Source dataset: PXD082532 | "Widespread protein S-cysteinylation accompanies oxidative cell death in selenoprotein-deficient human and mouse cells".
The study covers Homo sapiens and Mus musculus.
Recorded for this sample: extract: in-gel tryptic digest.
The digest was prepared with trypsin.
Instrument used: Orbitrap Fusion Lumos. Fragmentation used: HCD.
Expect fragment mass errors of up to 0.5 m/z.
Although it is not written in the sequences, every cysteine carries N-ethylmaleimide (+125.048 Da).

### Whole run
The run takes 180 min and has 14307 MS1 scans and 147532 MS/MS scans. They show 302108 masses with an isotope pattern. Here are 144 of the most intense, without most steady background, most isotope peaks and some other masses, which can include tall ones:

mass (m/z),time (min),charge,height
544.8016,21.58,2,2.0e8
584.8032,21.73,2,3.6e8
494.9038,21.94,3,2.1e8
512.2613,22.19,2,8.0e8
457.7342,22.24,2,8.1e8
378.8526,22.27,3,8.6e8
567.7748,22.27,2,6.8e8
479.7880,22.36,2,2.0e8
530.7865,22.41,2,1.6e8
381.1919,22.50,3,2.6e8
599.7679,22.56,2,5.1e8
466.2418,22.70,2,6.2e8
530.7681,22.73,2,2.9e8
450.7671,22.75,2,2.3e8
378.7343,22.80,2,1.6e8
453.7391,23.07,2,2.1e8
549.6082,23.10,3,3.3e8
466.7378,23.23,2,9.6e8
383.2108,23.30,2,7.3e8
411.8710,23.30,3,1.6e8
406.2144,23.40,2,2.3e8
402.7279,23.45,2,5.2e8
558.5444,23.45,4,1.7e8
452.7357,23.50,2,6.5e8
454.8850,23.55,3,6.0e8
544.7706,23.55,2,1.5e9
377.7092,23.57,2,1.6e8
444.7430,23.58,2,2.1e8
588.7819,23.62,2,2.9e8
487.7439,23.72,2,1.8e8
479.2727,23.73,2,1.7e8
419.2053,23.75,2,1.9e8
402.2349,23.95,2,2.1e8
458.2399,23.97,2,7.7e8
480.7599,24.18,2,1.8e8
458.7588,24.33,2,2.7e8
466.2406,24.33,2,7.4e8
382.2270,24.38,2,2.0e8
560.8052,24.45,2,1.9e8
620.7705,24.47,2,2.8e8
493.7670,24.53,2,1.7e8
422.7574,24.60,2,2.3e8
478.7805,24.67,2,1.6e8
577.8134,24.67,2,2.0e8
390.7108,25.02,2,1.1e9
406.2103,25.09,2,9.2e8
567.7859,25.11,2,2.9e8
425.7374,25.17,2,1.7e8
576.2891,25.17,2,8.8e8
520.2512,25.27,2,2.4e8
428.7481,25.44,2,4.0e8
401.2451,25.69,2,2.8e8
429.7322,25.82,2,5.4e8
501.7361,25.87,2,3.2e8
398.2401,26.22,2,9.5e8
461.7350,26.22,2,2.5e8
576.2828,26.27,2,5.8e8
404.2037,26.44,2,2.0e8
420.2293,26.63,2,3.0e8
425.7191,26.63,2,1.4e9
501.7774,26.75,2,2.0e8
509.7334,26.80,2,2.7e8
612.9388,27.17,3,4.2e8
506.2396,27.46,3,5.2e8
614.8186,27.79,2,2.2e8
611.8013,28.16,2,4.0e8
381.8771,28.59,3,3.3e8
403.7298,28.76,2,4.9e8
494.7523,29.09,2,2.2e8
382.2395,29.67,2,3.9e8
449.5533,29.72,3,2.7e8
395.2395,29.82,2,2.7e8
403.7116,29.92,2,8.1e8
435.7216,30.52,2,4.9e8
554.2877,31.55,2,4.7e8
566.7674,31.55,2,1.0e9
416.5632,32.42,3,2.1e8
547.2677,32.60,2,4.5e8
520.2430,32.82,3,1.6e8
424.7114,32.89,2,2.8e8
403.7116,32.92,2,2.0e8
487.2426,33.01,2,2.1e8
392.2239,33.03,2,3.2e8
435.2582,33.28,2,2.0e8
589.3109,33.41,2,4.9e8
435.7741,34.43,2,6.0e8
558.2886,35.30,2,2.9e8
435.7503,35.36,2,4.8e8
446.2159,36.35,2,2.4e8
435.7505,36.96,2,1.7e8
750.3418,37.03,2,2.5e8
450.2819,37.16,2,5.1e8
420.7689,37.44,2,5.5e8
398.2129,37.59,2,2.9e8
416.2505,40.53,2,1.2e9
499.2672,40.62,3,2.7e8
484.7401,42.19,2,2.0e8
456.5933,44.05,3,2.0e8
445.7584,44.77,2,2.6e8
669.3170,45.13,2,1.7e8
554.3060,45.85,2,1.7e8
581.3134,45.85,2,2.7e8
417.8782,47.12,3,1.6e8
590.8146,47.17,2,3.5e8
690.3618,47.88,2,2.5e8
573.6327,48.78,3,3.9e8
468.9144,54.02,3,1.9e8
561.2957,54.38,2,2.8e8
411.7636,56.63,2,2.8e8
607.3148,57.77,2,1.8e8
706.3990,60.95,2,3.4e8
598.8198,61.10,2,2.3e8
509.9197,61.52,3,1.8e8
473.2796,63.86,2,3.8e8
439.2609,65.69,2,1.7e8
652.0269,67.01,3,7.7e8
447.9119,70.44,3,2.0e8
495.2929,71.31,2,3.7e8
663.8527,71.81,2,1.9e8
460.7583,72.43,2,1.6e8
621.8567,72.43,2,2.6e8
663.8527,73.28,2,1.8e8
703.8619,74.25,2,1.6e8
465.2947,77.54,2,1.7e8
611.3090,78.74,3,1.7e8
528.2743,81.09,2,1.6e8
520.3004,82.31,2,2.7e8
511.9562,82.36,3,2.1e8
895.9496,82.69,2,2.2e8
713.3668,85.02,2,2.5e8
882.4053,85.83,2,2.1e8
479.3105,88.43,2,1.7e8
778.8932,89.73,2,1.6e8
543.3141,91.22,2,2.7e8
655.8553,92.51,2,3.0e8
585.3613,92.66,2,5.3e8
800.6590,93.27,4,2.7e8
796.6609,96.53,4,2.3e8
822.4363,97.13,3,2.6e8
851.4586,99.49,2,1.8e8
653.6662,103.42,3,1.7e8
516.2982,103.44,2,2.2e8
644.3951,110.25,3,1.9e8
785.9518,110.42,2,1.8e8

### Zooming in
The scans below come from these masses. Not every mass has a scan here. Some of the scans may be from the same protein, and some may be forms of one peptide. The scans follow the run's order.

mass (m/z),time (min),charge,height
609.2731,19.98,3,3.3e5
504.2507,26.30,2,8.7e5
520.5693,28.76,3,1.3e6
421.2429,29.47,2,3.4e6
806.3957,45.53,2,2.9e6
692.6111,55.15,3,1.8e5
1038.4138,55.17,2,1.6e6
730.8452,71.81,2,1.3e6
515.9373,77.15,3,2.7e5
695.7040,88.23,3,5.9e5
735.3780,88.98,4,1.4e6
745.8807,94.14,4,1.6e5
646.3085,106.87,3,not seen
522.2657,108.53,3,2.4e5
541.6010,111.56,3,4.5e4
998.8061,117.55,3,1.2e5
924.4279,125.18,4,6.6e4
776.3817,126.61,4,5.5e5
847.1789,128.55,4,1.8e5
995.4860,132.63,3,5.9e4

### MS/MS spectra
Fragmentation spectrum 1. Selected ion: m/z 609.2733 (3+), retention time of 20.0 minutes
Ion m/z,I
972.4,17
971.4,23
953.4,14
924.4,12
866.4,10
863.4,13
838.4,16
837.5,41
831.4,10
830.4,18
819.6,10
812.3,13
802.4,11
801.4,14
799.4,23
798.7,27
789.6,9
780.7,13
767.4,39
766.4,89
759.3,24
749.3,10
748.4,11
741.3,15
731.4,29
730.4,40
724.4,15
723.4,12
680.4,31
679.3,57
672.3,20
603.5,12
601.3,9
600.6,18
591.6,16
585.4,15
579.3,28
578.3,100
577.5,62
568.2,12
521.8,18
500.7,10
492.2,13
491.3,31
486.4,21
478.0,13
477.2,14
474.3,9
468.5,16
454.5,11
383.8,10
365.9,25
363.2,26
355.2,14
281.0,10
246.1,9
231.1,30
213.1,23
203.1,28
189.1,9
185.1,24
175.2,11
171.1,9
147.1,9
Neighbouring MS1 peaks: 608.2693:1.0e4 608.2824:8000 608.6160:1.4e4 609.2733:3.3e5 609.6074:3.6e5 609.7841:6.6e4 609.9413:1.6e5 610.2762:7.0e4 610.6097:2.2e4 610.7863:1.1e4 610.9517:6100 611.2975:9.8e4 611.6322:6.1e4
Possible sequences:
1. (ac)-STPKEDDSSASTSQSTR, 0.75
2. STPK(ac)EDDSSASTSQSTR, 0.15
Localization is not certain.
Peak assignments under the best match:
- 175.2: y(1)
- 203.1: a(2)
- 213.1: b(2)-H2O
- 231.1: b(2)
- 246.1: y(4)^2+
- 363.2: y(3)
- 383.8: y(7)^2+
- 486.4: b(9)-H2O^2+
- 491.3: y(4)
- 492.2: y(4) M+1
- 521.8: b(10)-H2O^2+
- 568.2: b(5)-NH3
- 578.3: y(5)
- 579.3: y(5) M+1
- 603.5: precursor-H2O^3+
- 672.3: a(6)
- 679.3: y(6)
- 680.4: y(6) M+1
- 723.4: b(14)-H2O^2+
- 748.4: y(7)-H2O
- 766.4: y(7)
- 767.4: y(7) M+1
- 798.7: y(15)^2+
- 837.5: y(8)
- 838.4: y(8) M+1
- 924.4: y(9)
- 971.4: b(9)-H2O
- 972.4: b(9)-H2O M+1

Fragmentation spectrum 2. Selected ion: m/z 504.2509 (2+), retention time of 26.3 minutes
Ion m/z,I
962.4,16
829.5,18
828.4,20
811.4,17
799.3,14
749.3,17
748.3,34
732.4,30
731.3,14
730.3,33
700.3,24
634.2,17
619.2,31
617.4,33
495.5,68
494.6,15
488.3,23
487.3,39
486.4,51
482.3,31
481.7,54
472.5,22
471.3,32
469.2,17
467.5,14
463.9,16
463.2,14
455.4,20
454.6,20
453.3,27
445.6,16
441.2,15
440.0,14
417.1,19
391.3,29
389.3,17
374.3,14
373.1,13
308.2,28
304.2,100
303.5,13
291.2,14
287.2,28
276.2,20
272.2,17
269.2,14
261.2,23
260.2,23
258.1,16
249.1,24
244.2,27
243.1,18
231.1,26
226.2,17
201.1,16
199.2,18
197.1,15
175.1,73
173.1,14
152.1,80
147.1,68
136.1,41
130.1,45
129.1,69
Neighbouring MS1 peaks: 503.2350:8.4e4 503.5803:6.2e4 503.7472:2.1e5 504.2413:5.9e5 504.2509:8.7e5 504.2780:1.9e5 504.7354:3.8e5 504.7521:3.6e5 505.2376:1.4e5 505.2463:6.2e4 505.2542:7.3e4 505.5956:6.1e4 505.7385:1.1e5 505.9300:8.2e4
Possible sequences:
1. (ac)-HQYYNLK, 0.80
2. other, 0.20
Peak assignments:
- 129.1: y(1)-H2O
- 136.1: Imm-Y
- 147.1: y(1)
- 152.1: a(1)
- 243.1: y(2)-NH3
- 260.2: y(2)
- 269.2: y(4)^2+
- 291.2: b(2)-NH3
- 308.2: b(2)
- 374.3: y(3)
- 453.3: b(3)-H2O
- 471.3: b(3)
- 495.5: precursor-H2O^2+
- 634.2: b(4)
- 700.3: y(5)
- 730.3: b(5)-H2O
- 748.3: b(5)
- 749.3: b(5) M+1
- 811.4: y(6)-NH3
- 828.4: y(6)

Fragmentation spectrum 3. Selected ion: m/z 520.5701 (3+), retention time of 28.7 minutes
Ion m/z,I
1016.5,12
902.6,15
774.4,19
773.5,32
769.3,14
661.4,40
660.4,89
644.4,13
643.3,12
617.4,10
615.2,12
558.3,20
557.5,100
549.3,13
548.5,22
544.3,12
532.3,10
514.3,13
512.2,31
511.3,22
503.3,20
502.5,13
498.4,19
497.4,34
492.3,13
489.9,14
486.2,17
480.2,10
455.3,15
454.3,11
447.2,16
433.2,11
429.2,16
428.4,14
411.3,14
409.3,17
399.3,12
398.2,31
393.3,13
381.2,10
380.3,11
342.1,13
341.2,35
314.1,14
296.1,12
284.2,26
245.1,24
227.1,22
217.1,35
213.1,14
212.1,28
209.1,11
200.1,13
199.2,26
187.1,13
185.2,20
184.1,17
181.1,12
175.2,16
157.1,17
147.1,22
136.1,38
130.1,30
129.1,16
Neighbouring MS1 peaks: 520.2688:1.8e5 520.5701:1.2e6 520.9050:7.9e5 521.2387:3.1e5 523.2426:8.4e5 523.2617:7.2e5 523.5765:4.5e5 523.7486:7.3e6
Possible sequences:
1. (ac)-DSSDPNELYVNHK, 0.85
2. other, 0.15
Peak assignments:
- 129.1: y(1)-H2O
- 130.1: a(1)
- 136.1: Imm-Y
- 147.1: y(1)
- 217.1: a(2)
- 227.1: b(2)-H2O
- 245.1: b(2)
- 284.2: y(2)
- 314.1: b(3)-H2O
- 380.3: y(3)-H2O
- 398.2: y(3)
- 447.2: b(4)
- 497.4: y(4)
- 532.3: b(9)^2+
- 544.3: b(5)
- 557.5: y(9)^2+
- 615.2: y(10)^2+
- 660.4: y(5)
- 661.4: y(5) M+1
- 769.3: b(7)-H2O
- 773.5: y(6)
- 774.4: y(6) M+1
- 902.6: y(7)
- 1016.5: y(8)

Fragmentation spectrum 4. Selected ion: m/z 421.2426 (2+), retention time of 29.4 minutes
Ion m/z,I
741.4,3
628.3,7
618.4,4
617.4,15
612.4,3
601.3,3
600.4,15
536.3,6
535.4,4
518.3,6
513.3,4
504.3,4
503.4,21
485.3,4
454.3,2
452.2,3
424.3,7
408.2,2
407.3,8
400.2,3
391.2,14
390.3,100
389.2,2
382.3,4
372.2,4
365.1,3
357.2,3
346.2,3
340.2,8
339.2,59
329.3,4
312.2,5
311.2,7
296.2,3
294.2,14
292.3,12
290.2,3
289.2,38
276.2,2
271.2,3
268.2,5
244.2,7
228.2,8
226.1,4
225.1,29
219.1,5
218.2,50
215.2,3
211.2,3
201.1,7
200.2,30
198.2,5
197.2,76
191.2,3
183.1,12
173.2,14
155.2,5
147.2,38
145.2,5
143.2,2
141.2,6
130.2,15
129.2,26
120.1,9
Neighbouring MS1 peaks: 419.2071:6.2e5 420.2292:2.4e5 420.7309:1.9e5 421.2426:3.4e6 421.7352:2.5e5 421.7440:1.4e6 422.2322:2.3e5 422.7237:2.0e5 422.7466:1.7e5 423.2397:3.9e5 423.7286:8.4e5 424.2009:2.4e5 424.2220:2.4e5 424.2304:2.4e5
Possible sequences:
1. (+26)-AVAALDGAK, 0.90
Peak assignments:
- 129.2: y(1)-H2O
- 147.2: y(1)
- 197.2: b(2)
- 200.2: y(2)-H2O
- 218.2: y(2)
- 268.2: b(3)
- 339.2: b(4)
- 390.3: y(4)
- 391.2: y(4) M+1
- 485.3: y(5)-H2O
- 503.4: y(5)
- 504.3: y(5) M+1

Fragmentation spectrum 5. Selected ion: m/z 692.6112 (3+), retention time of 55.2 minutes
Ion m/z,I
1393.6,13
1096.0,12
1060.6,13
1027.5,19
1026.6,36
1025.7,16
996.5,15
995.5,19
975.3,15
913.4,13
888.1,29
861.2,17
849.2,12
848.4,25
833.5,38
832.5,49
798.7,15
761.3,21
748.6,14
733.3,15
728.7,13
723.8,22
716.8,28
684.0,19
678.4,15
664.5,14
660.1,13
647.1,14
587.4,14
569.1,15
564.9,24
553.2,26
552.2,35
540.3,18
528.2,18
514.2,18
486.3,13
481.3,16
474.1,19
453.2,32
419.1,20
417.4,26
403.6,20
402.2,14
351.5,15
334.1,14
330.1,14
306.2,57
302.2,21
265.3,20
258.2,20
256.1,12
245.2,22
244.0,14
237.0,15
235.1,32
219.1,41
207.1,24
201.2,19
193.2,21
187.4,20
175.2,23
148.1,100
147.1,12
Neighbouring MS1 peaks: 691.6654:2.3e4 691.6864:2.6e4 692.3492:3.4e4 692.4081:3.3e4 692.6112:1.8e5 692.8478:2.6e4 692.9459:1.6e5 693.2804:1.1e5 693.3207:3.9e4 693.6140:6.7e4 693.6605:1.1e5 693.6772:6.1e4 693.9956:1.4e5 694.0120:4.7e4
Possible sequences:
1. YAALSVDGEDENEGEDYAE, 0.90
Peak assignments:
- 148.1: y(1)
- 201.2: y(2)-H2O
- 207.1: a(2)
- 219.1: y(2)
- 235.1: b(2)
- 306.2: b(3)
- 419.1: b(4)
- 587.4: b(6)-H2O
- 716.8: b(14)-H2O^2+
- 1393.6: b(13)

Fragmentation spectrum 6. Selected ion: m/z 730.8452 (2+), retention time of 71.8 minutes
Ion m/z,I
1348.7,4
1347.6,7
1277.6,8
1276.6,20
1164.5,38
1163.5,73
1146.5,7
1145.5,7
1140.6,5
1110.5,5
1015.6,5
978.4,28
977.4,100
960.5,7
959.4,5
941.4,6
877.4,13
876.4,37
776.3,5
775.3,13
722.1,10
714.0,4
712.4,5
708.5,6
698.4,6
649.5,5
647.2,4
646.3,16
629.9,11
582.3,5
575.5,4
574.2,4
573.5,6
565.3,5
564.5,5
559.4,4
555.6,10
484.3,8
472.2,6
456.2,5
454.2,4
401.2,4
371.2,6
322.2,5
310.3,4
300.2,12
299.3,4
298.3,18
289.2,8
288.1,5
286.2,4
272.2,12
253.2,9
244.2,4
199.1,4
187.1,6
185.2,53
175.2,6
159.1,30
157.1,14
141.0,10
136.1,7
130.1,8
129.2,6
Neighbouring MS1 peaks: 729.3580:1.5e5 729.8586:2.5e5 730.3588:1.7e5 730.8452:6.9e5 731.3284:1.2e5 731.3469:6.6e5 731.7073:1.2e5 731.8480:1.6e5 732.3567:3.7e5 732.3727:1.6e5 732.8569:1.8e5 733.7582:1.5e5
Possible sequences:
1. IAIWTTECENR, 0.99
Peak assignments:
- 157.1: a(2) or y(1)-H2O
- 159.1: Imm-W
- 175.2: y(1)
- 185.2: b(2)
- 272.2: y(2)-NH3
- 289.2: y(2)
- 298.3: b(3)
- 401.2: y(3)-NH3
- 484.3: b(4)
- 582.3: y(8)^2+
- 629.9: y(9)-H2O^2+
- 646.3: y(4)
- 647.2: y(4) M+1
- 722.1: precursor-H2O^2+
- 775.3: y(5)
- 776.3: y(5) M+1
- 876.4: y(6)
- 877.4: y(6) M+1
- 959.4: y(7)-H2O
- 960.5: y(7)-NH3
- 977.4: y(7)
- 978.4: y(7) M+1
- 1015.6: a(8)
- 1145.5: y(8)-H2O
- 1146.5: y(8)-NH3
- 1163.5: y(8)
- 1164.5: y(8) M+1
- 1276.6: y(9)
- 1277.6: y(9) M+1
- 1347.6: y(10)
- 1348.7: y(10) M+1

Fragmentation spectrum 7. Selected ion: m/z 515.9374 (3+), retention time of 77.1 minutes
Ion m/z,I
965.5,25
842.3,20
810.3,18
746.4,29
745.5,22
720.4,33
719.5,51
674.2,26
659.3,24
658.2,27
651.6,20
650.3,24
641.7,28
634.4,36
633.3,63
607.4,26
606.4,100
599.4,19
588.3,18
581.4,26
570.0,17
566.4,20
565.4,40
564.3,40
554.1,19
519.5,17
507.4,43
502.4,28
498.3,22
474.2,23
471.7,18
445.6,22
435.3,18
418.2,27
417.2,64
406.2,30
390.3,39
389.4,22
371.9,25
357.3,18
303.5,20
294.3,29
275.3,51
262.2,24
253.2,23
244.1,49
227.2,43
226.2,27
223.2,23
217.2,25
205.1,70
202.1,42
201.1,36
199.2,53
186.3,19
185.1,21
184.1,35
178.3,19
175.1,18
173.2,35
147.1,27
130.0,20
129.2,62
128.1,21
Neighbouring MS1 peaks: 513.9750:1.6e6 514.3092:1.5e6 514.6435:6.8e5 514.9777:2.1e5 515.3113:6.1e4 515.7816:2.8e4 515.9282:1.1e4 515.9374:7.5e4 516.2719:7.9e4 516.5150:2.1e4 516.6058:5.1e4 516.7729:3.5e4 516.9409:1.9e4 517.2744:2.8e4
Possible sequences: no confident match

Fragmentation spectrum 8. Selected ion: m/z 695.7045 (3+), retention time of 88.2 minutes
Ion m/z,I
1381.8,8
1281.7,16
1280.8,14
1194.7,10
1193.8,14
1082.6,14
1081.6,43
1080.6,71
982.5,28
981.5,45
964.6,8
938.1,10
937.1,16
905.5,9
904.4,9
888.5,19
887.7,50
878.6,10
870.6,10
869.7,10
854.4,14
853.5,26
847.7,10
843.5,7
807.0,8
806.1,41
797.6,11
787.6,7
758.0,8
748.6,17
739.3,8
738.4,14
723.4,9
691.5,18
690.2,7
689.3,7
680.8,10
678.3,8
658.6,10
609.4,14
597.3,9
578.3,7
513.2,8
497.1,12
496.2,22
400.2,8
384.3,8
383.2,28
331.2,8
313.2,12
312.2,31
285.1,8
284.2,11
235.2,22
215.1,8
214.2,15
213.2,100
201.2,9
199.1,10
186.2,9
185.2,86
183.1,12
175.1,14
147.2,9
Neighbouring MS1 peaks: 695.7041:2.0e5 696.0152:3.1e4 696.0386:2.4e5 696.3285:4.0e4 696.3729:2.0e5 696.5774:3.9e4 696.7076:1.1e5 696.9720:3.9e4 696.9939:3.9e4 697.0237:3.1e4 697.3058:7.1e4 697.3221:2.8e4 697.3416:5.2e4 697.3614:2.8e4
Possible sequences:
1. VLVYN(deam)NTSIVQDEILAHR, 0.55
2. VLVYNN(deam)TSIVQDEILAHR, 0.30
Localization is not certain.
Peak assignments under the best match:
- 175.1: y(1)
- 185.2: a(2)
- 213.2: b(2)
- 284.2: a(3)
- 312.2: b(3) or y(2)
- 383.2: y(3)
- 384.3: y(3) M+1
- 496.2: y(4)
- 597.3: y(10)^2+
- 609.4: y(5)
- 691.5: y(12)^2+
- 738.4: y(6)
- 739.3: y(6) M+1
- 748.6: y(13)^2+
- 806.1: y(14)^2+
- 853.5: y(7)
- 854.4: y(7) M+1
- 878.6: b(16)-H2O^2+ or y(15)-H2O^2+
- 887.7: b(16)^2+ or y(15)^2+
- 937.1: y(16)^2+
- 964.6: y(8)-NH3
- 981.5: y(8)
- 982.5: y(8) M+1
- 1080.6: y(9)
- 1081.6: y(9) M+1
- 1193.8: y(10)
- 1194.7: y(10) M+1
- 1280.8: y(11)
- 1381.8: y(12)

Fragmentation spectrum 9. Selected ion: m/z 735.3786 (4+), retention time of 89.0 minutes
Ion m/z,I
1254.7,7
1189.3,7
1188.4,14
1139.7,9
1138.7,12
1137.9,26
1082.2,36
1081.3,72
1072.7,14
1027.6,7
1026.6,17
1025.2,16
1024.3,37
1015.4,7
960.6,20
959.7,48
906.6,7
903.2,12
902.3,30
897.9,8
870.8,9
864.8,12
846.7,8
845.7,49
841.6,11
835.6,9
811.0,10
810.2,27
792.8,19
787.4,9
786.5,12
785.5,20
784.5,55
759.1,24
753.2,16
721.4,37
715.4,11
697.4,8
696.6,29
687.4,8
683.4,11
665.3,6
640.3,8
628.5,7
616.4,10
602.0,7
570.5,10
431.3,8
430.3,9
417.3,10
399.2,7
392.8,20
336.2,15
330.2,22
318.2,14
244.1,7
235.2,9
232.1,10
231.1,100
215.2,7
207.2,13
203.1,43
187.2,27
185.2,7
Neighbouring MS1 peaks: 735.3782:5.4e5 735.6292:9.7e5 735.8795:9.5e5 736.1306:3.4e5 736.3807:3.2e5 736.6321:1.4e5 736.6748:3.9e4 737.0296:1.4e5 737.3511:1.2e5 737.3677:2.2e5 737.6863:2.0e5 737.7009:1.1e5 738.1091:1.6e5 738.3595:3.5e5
Possible sequences:
1. TEVSFTLNEDLANIHDIGGKPASVSAPR, 0.99
Peak assignments:
- 203.1: a(2)
- 231.1: b(2)
- 330.2: b(3)
- 392.8: y(8)^2+
- 399.2: b(4)-H2O
- 417.3: b(4)
- 430.3: y(4)
- 570.5: y(12)^2+
- 602.0: y(18)^3+
- 616.4: y(6)
- 640.3: y(19)^3+
- 665.3: b(6)
- 683.4: y(20)^3+
- 687.4: y(7)
- 696.6: y(14)^2+
- 721.4: y(21)^3+
- 753.2: y(15)^2+
- 759.1: y(22)^3+
- 784.5: y(8)
- 785.5: y(8) M+1
- 792.8: y(23)^3+
- 810.2: y(16)^2+
- 841.6: y(24)^3+
- 845.7: y(17)^2+
- 870.8: y(25)^3+
- 902.3: y(18)^2+
- 959.7: y(19)^2+
- 1024.3: y(20)^2+
- 1026.6: y(11)
- 1027.6: y(11) M+1
- 1081.3: y(21)^2+
- 1137.9: y(22)^2+
- 1188.4: y(23)^2+
- 1254.7: y(13)

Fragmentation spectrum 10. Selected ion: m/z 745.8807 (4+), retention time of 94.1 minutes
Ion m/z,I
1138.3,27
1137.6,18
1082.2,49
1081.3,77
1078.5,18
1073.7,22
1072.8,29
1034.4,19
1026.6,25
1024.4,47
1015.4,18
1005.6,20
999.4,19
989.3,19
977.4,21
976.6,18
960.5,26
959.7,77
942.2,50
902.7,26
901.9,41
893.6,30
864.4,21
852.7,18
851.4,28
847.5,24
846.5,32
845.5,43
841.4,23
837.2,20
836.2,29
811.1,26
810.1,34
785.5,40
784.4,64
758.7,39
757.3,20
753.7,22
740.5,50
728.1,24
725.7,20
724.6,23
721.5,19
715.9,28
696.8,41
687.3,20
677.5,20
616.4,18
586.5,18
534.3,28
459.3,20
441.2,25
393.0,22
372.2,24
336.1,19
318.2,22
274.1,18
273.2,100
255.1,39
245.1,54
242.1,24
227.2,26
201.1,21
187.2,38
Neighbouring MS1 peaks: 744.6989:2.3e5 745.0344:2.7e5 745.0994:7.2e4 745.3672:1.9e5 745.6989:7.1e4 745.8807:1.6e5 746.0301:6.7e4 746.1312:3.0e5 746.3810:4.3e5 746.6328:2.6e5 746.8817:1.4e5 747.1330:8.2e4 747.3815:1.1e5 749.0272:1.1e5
Against scan 9, the neutral mass is about 42.01 Da heavier. The peaks in common include that scan's y(16)^2+, y(17)^2+, y(18)^2+, y(19)^2+, y(20)^2+, y(21)^2+, y(22)^2+ and y(22)^3+. Shifted by that mass: scan 9's b(2) to 273.2, b(3) to 372.2, b(4) to 459.3.
Possible sequences:
1. (ac)-TEVSFTLNEDLANIHDIGGKPASVSAPR, 0.65
2. other, 0.35
Peak assignments:
- 245.1: a(2)
- 255.1: b(2)-H2O or y(2)-NH3
- 273.2: b(2)
- 372.2: b(3)
- 441.2: b(4)-H2O
- 459.3: b(4)
- 616.4: y(6)
- 687.3: y(7)
- 696.8: y(14)^2+
- 758.7: y(22)^3+
- 784.4: y(8)
- 785.5: y(8) M+1
- 810.1: y(16)^2+
- 845.5: y(17)^2+
- 851.4: b(24)^3+
- 901.9: y(18)^2+
- 959.7: y(19)^2+
- 1024.4: y(20)^2+
- 1026.6: y(11)
- 1081.3: y(21)^2+
- 1137.6: y(22)^2+

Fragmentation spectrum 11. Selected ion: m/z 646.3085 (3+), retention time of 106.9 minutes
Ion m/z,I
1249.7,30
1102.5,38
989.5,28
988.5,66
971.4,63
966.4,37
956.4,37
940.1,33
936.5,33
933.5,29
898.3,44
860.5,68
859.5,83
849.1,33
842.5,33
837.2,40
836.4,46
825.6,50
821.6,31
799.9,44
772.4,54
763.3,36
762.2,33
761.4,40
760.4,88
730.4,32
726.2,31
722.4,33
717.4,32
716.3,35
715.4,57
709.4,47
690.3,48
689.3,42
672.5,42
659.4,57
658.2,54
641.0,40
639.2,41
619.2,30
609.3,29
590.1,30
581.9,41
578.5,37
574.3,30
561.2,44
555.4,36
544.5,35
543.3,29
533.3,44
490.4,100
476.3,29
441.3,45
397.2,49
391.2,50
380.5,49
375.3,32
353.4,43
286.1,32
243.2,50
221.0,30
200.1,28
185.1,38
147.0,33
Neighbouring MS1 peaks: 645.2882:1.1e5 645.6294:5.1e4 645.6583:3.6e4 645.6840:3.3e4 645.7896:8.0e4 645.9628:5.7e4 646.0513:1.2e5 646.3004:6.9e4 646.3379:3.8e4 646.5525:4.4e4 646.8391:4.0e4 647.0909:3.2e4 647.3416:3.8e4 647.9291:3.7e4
Possible sequences:
1. N(deam)GM(ox)AVAQFLESNPWVEK, 0.95
Peak assignments:
- 147.0: y(1)
- 375.3: y(3)
- 391.2: b(4)
- 543.3: b(6)-H2O or y(4)-H2O
- 561.2: b(6) or y(4)
- 574.3: b(11)-H2O^2+
- 658.2: y(5)
- 772.4: y(6)
- 836.4: b(8)
- 859.5: y(7)
- 988.5: y(8)
- 989.5: y(8) M+1

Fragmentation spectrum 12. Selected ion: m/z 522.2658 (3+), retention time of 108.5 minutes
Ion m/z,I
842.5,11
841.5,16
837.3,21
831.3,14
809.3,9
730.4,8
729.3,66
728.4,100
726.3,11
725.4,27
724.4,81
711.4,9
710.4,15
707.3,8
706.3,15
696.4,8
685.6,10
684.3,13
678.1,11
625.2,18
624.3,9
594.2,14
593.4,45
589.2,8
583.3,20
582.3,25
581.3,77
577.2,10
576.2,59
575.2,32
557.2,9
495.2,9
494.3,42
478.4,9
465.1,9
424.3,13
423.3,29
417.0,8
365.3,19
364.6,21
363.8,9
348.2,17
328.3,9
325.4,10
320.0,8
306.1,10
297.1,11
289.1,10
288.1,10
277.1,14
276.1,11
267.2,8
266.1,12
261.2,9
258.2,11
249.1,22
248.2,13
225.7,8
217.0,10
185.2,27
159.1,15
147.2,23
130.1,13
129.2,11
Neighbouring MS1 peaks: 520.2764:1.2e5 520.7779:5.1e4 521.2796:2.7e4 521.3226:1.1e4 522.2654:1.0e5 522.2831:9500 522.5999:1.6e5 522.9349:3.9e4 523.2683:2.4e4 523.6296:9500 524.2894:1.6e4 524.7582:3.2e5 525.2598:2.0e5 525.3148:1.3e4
Possible sequences:
1. QHVLDMLFSAFEK, 0.99
Peak assignments:
- 129.2: y(1)-H2O
- 130.1: y(1)-NH3
- 147.2: y(1)
- 249.1: b(2)-NH3
- 258.2: y(2)-H2O
- 266.1: b(2)
- 276.1: y(2)
- 297.1: b(5)^2+
- 348.2: b(3)-NH3
- 365.3: b(3)
- 423.3: y(3)
- 494.3: y(4)
- 495.2: y(4) M+1
- 581.3: y(5)
- 582.3: y(5) M+1
- 593.4: b(5)
- 594.2: b(5) M+1
- 724.4: b(6)
- 725.4: b(6) M+1
- 728.4: y(6)
- 841.5: y(7)

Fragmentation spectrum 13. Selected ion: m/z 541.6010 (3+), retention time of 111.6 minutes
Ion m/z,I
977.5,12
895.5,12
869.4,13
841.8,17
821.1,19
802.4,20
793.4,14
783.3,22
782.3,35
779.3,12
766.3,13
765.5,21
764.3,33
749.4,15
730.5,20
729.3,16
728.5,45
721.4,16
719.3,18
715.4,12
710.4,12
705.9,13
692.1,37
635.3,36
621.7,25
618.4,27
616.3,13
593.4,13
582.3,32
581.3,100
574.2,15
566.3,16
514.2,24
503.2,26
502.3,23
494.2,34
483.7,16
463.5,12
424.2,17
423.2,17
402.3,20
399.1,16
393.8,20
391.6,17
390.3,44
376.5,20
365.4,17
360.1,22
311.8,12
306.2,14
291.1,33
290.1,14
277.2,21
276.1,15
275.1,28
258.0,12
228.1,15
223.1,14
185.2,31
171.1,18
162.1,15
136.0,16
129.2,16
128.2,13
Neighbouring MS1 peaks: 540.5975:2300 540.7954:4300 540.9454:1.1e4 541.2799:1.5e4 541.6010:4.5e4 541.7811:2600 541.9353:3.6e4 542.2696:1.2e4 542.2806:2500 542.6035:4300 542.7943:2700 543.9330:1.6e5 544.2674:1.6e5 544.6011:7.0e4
Compared with scan 12, the neutral mass is about 58.01 Da heavier. Recurring here: scan 12's y(3), y(4), y(5) and y(6). Moved by the same mass: scan 12's b(6) to 782.3.
Possible sequences:
1. (ac)-QHVLDM(ox)LFSAFEK, 0.85
2. other, 0.15
Peak assignments:
- 171.1: b(1)
- 290.1: b(2)-H2O
- 291.1: b(2)-NH3 or y(5)^2+
- 391.6: b(6)^2+
- 423.2: y(3)
- 494.2: y(4)
- 502.3: b(4)-H2O
- 581.3: y(5)
- 582.3: y(5) M+1
- 635.3: b(5)
- 728.5: y(6)
- 729.3: y(6) M+1
- 764.3: b(6)-H2O
- 782.3: b(6)
- 783.3: b(6) M+1
- 895.5: b(7)

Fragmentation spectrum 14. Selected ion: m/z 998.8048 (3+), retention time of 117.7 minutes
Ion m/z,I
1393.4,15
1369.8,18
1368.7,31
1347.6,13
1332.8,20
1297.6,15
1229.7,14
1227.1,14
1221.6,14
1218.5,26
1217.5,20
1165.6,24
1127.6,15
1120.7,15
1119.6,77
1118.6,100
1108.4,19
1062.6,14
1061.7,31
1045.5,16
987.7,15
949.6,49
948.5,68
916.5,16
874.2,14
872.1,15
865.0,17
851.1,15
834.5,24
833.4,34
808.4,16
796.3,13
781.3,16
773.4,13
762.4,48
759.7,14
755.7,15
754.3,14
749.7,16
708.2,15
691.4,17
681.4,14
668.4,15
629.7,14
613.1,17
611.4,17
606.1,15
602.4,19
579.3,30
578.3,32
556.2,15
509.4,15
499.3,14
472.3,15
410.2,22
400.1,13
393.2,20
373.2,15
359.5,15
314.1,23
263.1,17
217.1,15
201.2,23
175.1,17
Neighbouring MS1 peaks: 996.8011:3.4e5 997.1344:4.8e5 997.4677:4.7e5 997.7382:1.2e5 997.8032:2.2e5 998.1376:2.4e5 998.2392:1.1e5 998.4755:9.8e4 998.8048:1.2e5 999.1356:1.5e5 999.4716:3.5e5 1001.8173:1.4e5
Possible sequences:
1. VDVVHMDENSLEFDM(ox)VGIDAAIANAFR, 0.98
Peak assignments:
- 175.1: y(1)
- 314.1: b(3)
- 393.2: y(3)
- 578.3: y(5)
- 681.4: b(6)
- 691.4: y(6)
- 762.4: y(7)
- 796.3: b(7)
- 833.4: y(8)
- 834.5: y(8) M+1
- 948.5: y(9)
- 949.6: y(9) M+1
- 1061.7: y(10)
- 1062.6: y(10) M+1
- 1118.6: y(11)
- 1119.6: y(11) M+1
- 1217.5: y(12)
- 1221.6: b(11)-H2O
- 1368.7: b(12)
- 1369.8: b(12) M+1

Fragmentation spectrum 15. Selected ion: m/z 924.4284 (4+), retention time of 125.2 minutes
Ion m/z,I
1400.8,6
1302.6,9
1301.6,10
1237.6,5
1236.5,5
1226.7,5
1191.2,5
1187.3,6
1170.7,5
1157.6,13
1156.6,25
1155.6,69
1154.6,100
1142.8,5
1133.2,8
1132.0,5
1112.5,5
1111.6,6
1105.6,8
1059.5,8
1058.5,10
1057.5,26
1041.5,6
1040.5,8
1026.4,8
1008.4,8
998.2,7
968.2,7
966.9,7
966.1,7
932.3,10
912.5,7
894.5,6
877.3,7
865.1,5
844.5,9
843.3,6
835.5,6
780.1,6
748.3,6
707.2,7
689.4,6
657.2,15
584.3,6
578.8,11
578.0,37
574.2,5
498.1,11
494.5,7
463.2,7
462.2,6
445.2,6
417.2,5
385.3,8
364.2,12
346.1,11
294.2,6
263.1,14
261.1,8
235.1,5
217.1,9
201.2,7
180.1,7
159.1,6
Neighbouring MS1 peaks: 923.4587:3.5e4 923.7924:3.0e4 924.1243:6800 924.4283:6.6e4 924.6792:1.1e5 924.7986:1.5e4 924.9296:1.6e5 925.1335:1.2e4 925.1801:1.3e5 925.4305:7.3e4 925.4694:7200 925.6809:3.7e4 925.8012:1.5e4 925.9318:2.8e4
Possible sequences:
1. FDTVEDFWALYNHIQLSSNLM(ox)PGCDYSLFK, 0.90
Peak assignments:
- 159.1: Imm-W
- 235.1: a(2)
- 263.1: b(2)
- 294.2: y(2)
- 364.2: b(3)
- 445.2: b(4)-H2O
- 463.2: b(4)
- 494.5: y(4)
- 578.0: y(9)^2+
- 657.2: y(5)
- 689.4: b(6)-H2O
- 707.2: b(6)
- 1057.5: y(8)
- 1058.5: y(8) M+1
- 1105.6: y(27)-H2O^3+ or y(27)-NH3^3+
- 1111.6: b(9)
- 1112.5: b(9) M+1
- 1132.0: b(19)-H2O^2+
- 1154.6: y(9)
- 1155.6: y(9) M+1
- 1301.6: y(10)
- 1302.6: y(10) M+1

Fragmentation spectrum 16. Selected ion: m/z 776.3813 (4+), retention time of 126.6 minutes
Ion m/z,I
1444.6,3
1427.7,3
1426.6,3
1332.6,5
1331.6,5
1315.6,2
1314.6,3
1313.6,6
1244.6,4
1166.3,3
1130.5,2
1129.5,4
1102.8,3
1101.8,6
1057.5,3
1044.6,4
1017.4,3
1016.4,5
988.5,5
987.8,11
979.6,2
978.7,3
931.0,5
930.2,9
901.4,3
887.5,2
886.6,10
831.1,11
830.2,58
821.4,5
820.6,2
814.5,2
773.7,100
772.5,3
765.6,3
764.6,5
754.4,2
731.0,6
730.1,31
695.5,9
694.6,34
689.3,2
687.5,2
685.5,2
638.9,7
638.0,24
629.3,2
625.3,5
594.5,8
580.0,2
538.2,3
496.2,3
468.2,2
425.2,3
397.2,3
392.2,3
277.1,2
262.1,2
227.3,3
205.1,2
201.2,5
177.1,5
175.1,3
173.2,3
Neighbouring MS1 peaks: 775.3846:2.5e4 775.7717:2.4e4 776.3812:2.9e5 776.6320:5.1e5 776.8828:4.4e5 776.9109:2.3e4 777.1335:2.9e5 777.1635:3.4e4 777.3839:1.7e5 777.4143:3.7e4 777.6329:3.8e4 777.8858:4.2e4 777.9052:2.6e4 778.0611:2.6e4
Possible sequences:
1. GFGYAEFEDLDSLLSALSLNEESLGNRR, 0.99
Peak assignments:
- 175.1: y(1)
- 177.1: a(2)
- 205.1: b(2)
- 262.1: b(3)
- 425.2: b(4)
- 496.2: b(5)
- 594.5: y(10)^2+
- 625.3: b(6)
- 638.0: y(11)^2+
- 694.6: y(12)^2+
- 730.1: y(13)^2+
- 772.5: b(7)
- 773.7: y(14)^2+
- 830.2: y(15)^2+
- 886.6: y(16)^2+
- 901.4: b(8)
- 930.2: y(17)^2+
- 987.8: y(18)^2+
- 1016.4: b(9)
- 1017.4: b(9) M+1
- 1057.5: y(9)-NH3
- 1101.8: y(20)^2+
- 1129.5: b(10)
- 1130.5: b(10) M+1
- 1166.3: y(21)^2+
- 1313.6: b(12)-H2O
- 1314.6: b(12)-H2O M+1
- 1331.6: b(12)
- 1332.6: b(12) M+1
- 1426.6: b(13)-H2O
- 1427.7: b(13)-H2O M+1
- 1444.6: b(13)

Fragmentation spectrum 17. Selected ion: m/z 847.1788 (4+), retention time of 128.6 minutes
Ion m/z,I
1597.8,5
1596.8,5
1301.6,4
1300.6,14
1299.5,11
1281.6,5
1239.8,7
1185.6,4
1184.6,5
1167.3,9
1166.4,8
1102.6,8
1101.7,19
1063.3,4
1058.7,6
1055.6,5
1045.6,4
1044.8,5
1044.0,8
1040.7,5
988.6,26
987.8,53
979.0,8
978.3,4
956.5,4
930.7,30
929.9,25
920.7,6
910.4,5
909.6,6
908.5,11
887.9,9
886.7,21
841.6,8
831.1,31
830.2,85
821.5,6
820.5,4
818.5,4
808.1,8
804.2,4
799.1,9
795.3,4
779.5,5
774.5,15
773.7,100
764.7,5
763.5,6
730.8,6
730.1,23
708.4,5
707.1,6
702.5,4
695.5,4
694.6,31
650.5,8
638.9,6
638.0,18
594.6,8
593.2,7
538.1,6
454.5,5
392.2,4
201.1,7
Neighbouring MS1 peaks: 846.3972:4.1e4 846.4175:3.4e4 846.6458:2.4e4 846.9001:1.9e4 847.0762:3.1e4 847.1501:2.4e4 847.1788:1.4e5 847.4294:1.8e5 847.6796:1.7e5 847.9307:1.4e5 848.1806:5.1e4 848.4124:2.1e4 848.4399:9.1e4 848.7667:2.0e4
Relative to scan 16, the neutral mass is about 283.19 Da heavier. Recurring here: that scan's y(12)^2+, y(13)^2+, y(14)^2+, y(15)^2+, y(16)^2+, y(17)^2+, y(18)^2+ and y(20)^2+. Moved by the same mass: scan 16's b(4) to 708.4 (b(6) here), b(5) to 779.5 (b(7) here), b(6) to 908.5 (b(8) here), b(7) to 1055.6 (b(9) here), b(8) to 1184.6 (b(10) here).
Possible sequences:
1. (ac)-LKGFGYAEFEDLDSLLSALSLNEESLGNRR, 0.55
2. other, 0.45
Peak assignments:
- 594.6: y(10)^2+
- 638.0: y(11)^2+
- 650.5: b(11)^2+
- 694.6: y(12)^2+
- 702.5: y(6)
- 707.1: b(12)^2+
- 708.4: b(6)
- 730.1: y(13)^2+
- 773.7: y(14)^2+
- 779.5: b(7)
- 799.1: b(14)-H2O^2+
- 808.1: b(14)^2+
- 830.2: y(15)^2+
- 886.7: y(16)^2+
- 908.5: b(8)
- 909.6: b(8) M+1
- 929.9: y(17)^2+
- 979.0: y(18)-NH3^2+ or y(18)-H2O^2+
- 987.8: y(18)^2+
- 1044.0: y(19)^2+
- 1055.6: b(9)
- 1101.7: y(20)^2+
- 1166.4: y(21)^2+ or b(10)-H2O
- 1184.6: b(10)
- 1185.6: b(10) M+1
- 1239.8: y(22)^2+
- 1281.6: b(11)-H2O
- 1299.5: b(11)
- 1596.8: b(14)-H2O
- 1597.8: b(14)-H2O M+1

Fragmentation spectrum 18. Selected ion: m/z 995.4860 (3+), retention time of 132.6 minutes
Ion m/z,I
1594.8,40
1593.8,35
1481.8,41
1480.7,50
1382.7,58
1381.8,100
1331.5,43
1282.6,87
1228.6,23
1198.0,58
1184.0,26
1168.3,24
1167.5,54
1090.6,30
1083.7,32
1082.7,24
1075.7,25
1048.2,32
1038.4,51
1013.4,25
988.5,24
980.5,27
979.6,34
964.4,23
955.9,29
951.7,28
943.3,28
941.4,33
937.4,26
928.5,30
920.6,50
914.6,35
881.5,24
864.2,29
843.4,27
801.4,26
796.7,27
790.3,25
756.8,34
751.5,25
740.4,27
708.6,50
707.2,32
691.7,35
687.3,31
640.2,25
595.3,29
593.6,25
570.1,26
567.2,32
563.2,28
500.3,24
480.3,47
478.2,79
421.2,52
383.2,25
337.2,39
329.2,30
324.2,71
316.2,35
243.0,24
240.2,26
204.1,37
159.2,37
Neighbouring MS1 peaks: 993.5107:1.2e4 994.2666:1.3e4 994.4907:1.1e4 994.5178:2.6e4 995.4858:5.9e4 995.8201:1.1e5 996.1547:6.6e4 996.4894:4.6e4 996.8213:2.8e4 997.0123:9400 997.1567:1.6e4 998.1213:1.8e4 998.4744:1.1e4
Possible sequences:
1. (pyro)-QDPPGIDLASVEWLVVDESDKLFEDGK, 0.99
Peak assignments:
- 159.2: Imm-W
- 204.1: y(2)
- 324.2: b(3)
- 421.2: b(4)
- 478.2: b(5)
- 563.2: a(6)
- 595.3: y(5)
- 801.4: b(8)-H2O
- 843.4: b(16)-H2O^2+ or b(16)-NH3^2+
- 881.5: y(15)-H2O^2+
- 1038.4: y(9)
- 1048.2: y(18)^2+
- 1083.7: y(19)^2+
- 1167.5: y(10)
- 1198.0: y(21)^2+
- 1282.6: y(11)
- 1331.5: y(24)^2+
- 1381.8: y(12)
- 1382.7: y(12) M+1
- 1480.7: y(13)
- 1481.8: y(13) M+1
- 1593.8: y(14)
- 1594.8: y(14) M+1

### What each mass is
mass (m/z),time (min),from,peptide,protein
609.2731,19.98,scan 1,(ac)-STPKEDDSSASTSQSTR (site uncertain),EIF4B
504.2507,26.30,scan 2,(ac)-HQYYNLK (uncertain),"GTF2F2, if the peptide is right"
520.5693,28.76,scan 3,(ac)-DSSDPNELYVNHK,POLR1C
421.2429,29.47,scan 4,(+26)-AVAALDGAK,CTH
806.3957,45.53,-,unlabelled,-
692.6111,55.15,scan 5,YAALSVDGEDENEGEDYAE,EIF4B
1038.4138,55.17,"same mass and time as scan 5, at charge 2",YAALSVDGEDENEGEDYAE,EIF4B
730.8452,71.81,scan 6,IAIWTTECENR,EIF4E
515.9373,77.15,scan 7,unlabelled,-
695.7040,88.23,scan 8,VLVYN(deam)NTSIVQDEILAHR (site uncertain),POLR1C
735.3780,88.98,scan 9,TEVSFTLNEDLANIHDIGGKPASVSAPR,GTF2F2
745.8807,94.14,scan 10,(ac)-TEVSFTLNEDLANIHDIGGKPASVSAPR (uncertain),"GTF2F2, if the peptide is right"
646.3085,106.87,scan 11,N(deam)GM(ox)AVAQFLESNPWVEK,CTH
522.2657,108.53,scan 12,QHVLDMLFSAFEK,GTF2F2
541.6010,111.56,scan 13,(ac)-QHVLDM(ox)LFSAFEK,GTF2F2
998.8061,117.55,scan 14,VDVVHMDENSLEFDM(ox)VGIDAAIANAFR,POLR1C
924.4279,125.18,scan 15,FDTVEDFWALYNHIQLSSNLM(ox)PGCDYSLFK,EIF4E
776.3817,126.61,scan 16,GFGYAEFEDLDSLLSALSLNEESLGNRR,EIF4B
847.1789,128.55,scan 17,(ac)-LKGFGYAEFEDLDSLLSALSLNEESLGNRR (uncertain),"EIF4B, if the peptide is right"
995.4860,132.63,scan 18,(pyro)-QDPPGIDLASVEWLVVDESDKLFEDGK,DDX52

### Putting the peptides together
- Scans 1, 5 and 16: 3 peptides of Eukaryotic translation initiation factor 4B (EIF4B, P23588, Homo sapiens). These scans cover residues 138-165, 340-356 and 593-611 of its 611 residues. Scan 17 may belong here too.
- Scans 3, 8 and 14: 3 peptides of DNA-directed RNA polymerases I and III subunit RPAC1 (POLR1C, O15160, Homo sapiens). These scans cover residues 51-77, 92-109 and 155-167 of its 346 residues.
- Scans 4 and 11: 2 peptides of Cystathionine gamma-lyase (CTH, P32929, Homo sapiens). These scans cover residues 74-82 and 272-288 of its 405 residues.
- Scans 6 and 15: 2 peptides of Eukaryotic translation initiation factor 4E (EIF4E, P06730, Homo sapiens). These scans cover residues 66-95 and 163-173 of its 217 residues.
- Scans 9, 12 and 13: 2 peptides of General transcription factor IIF subunit 2 (GTF2F2, P13984, Homo sapiens). These scans cover residues 52-79 and 181-193 of its 249 residues. Scans 2 and 10 may belong here too.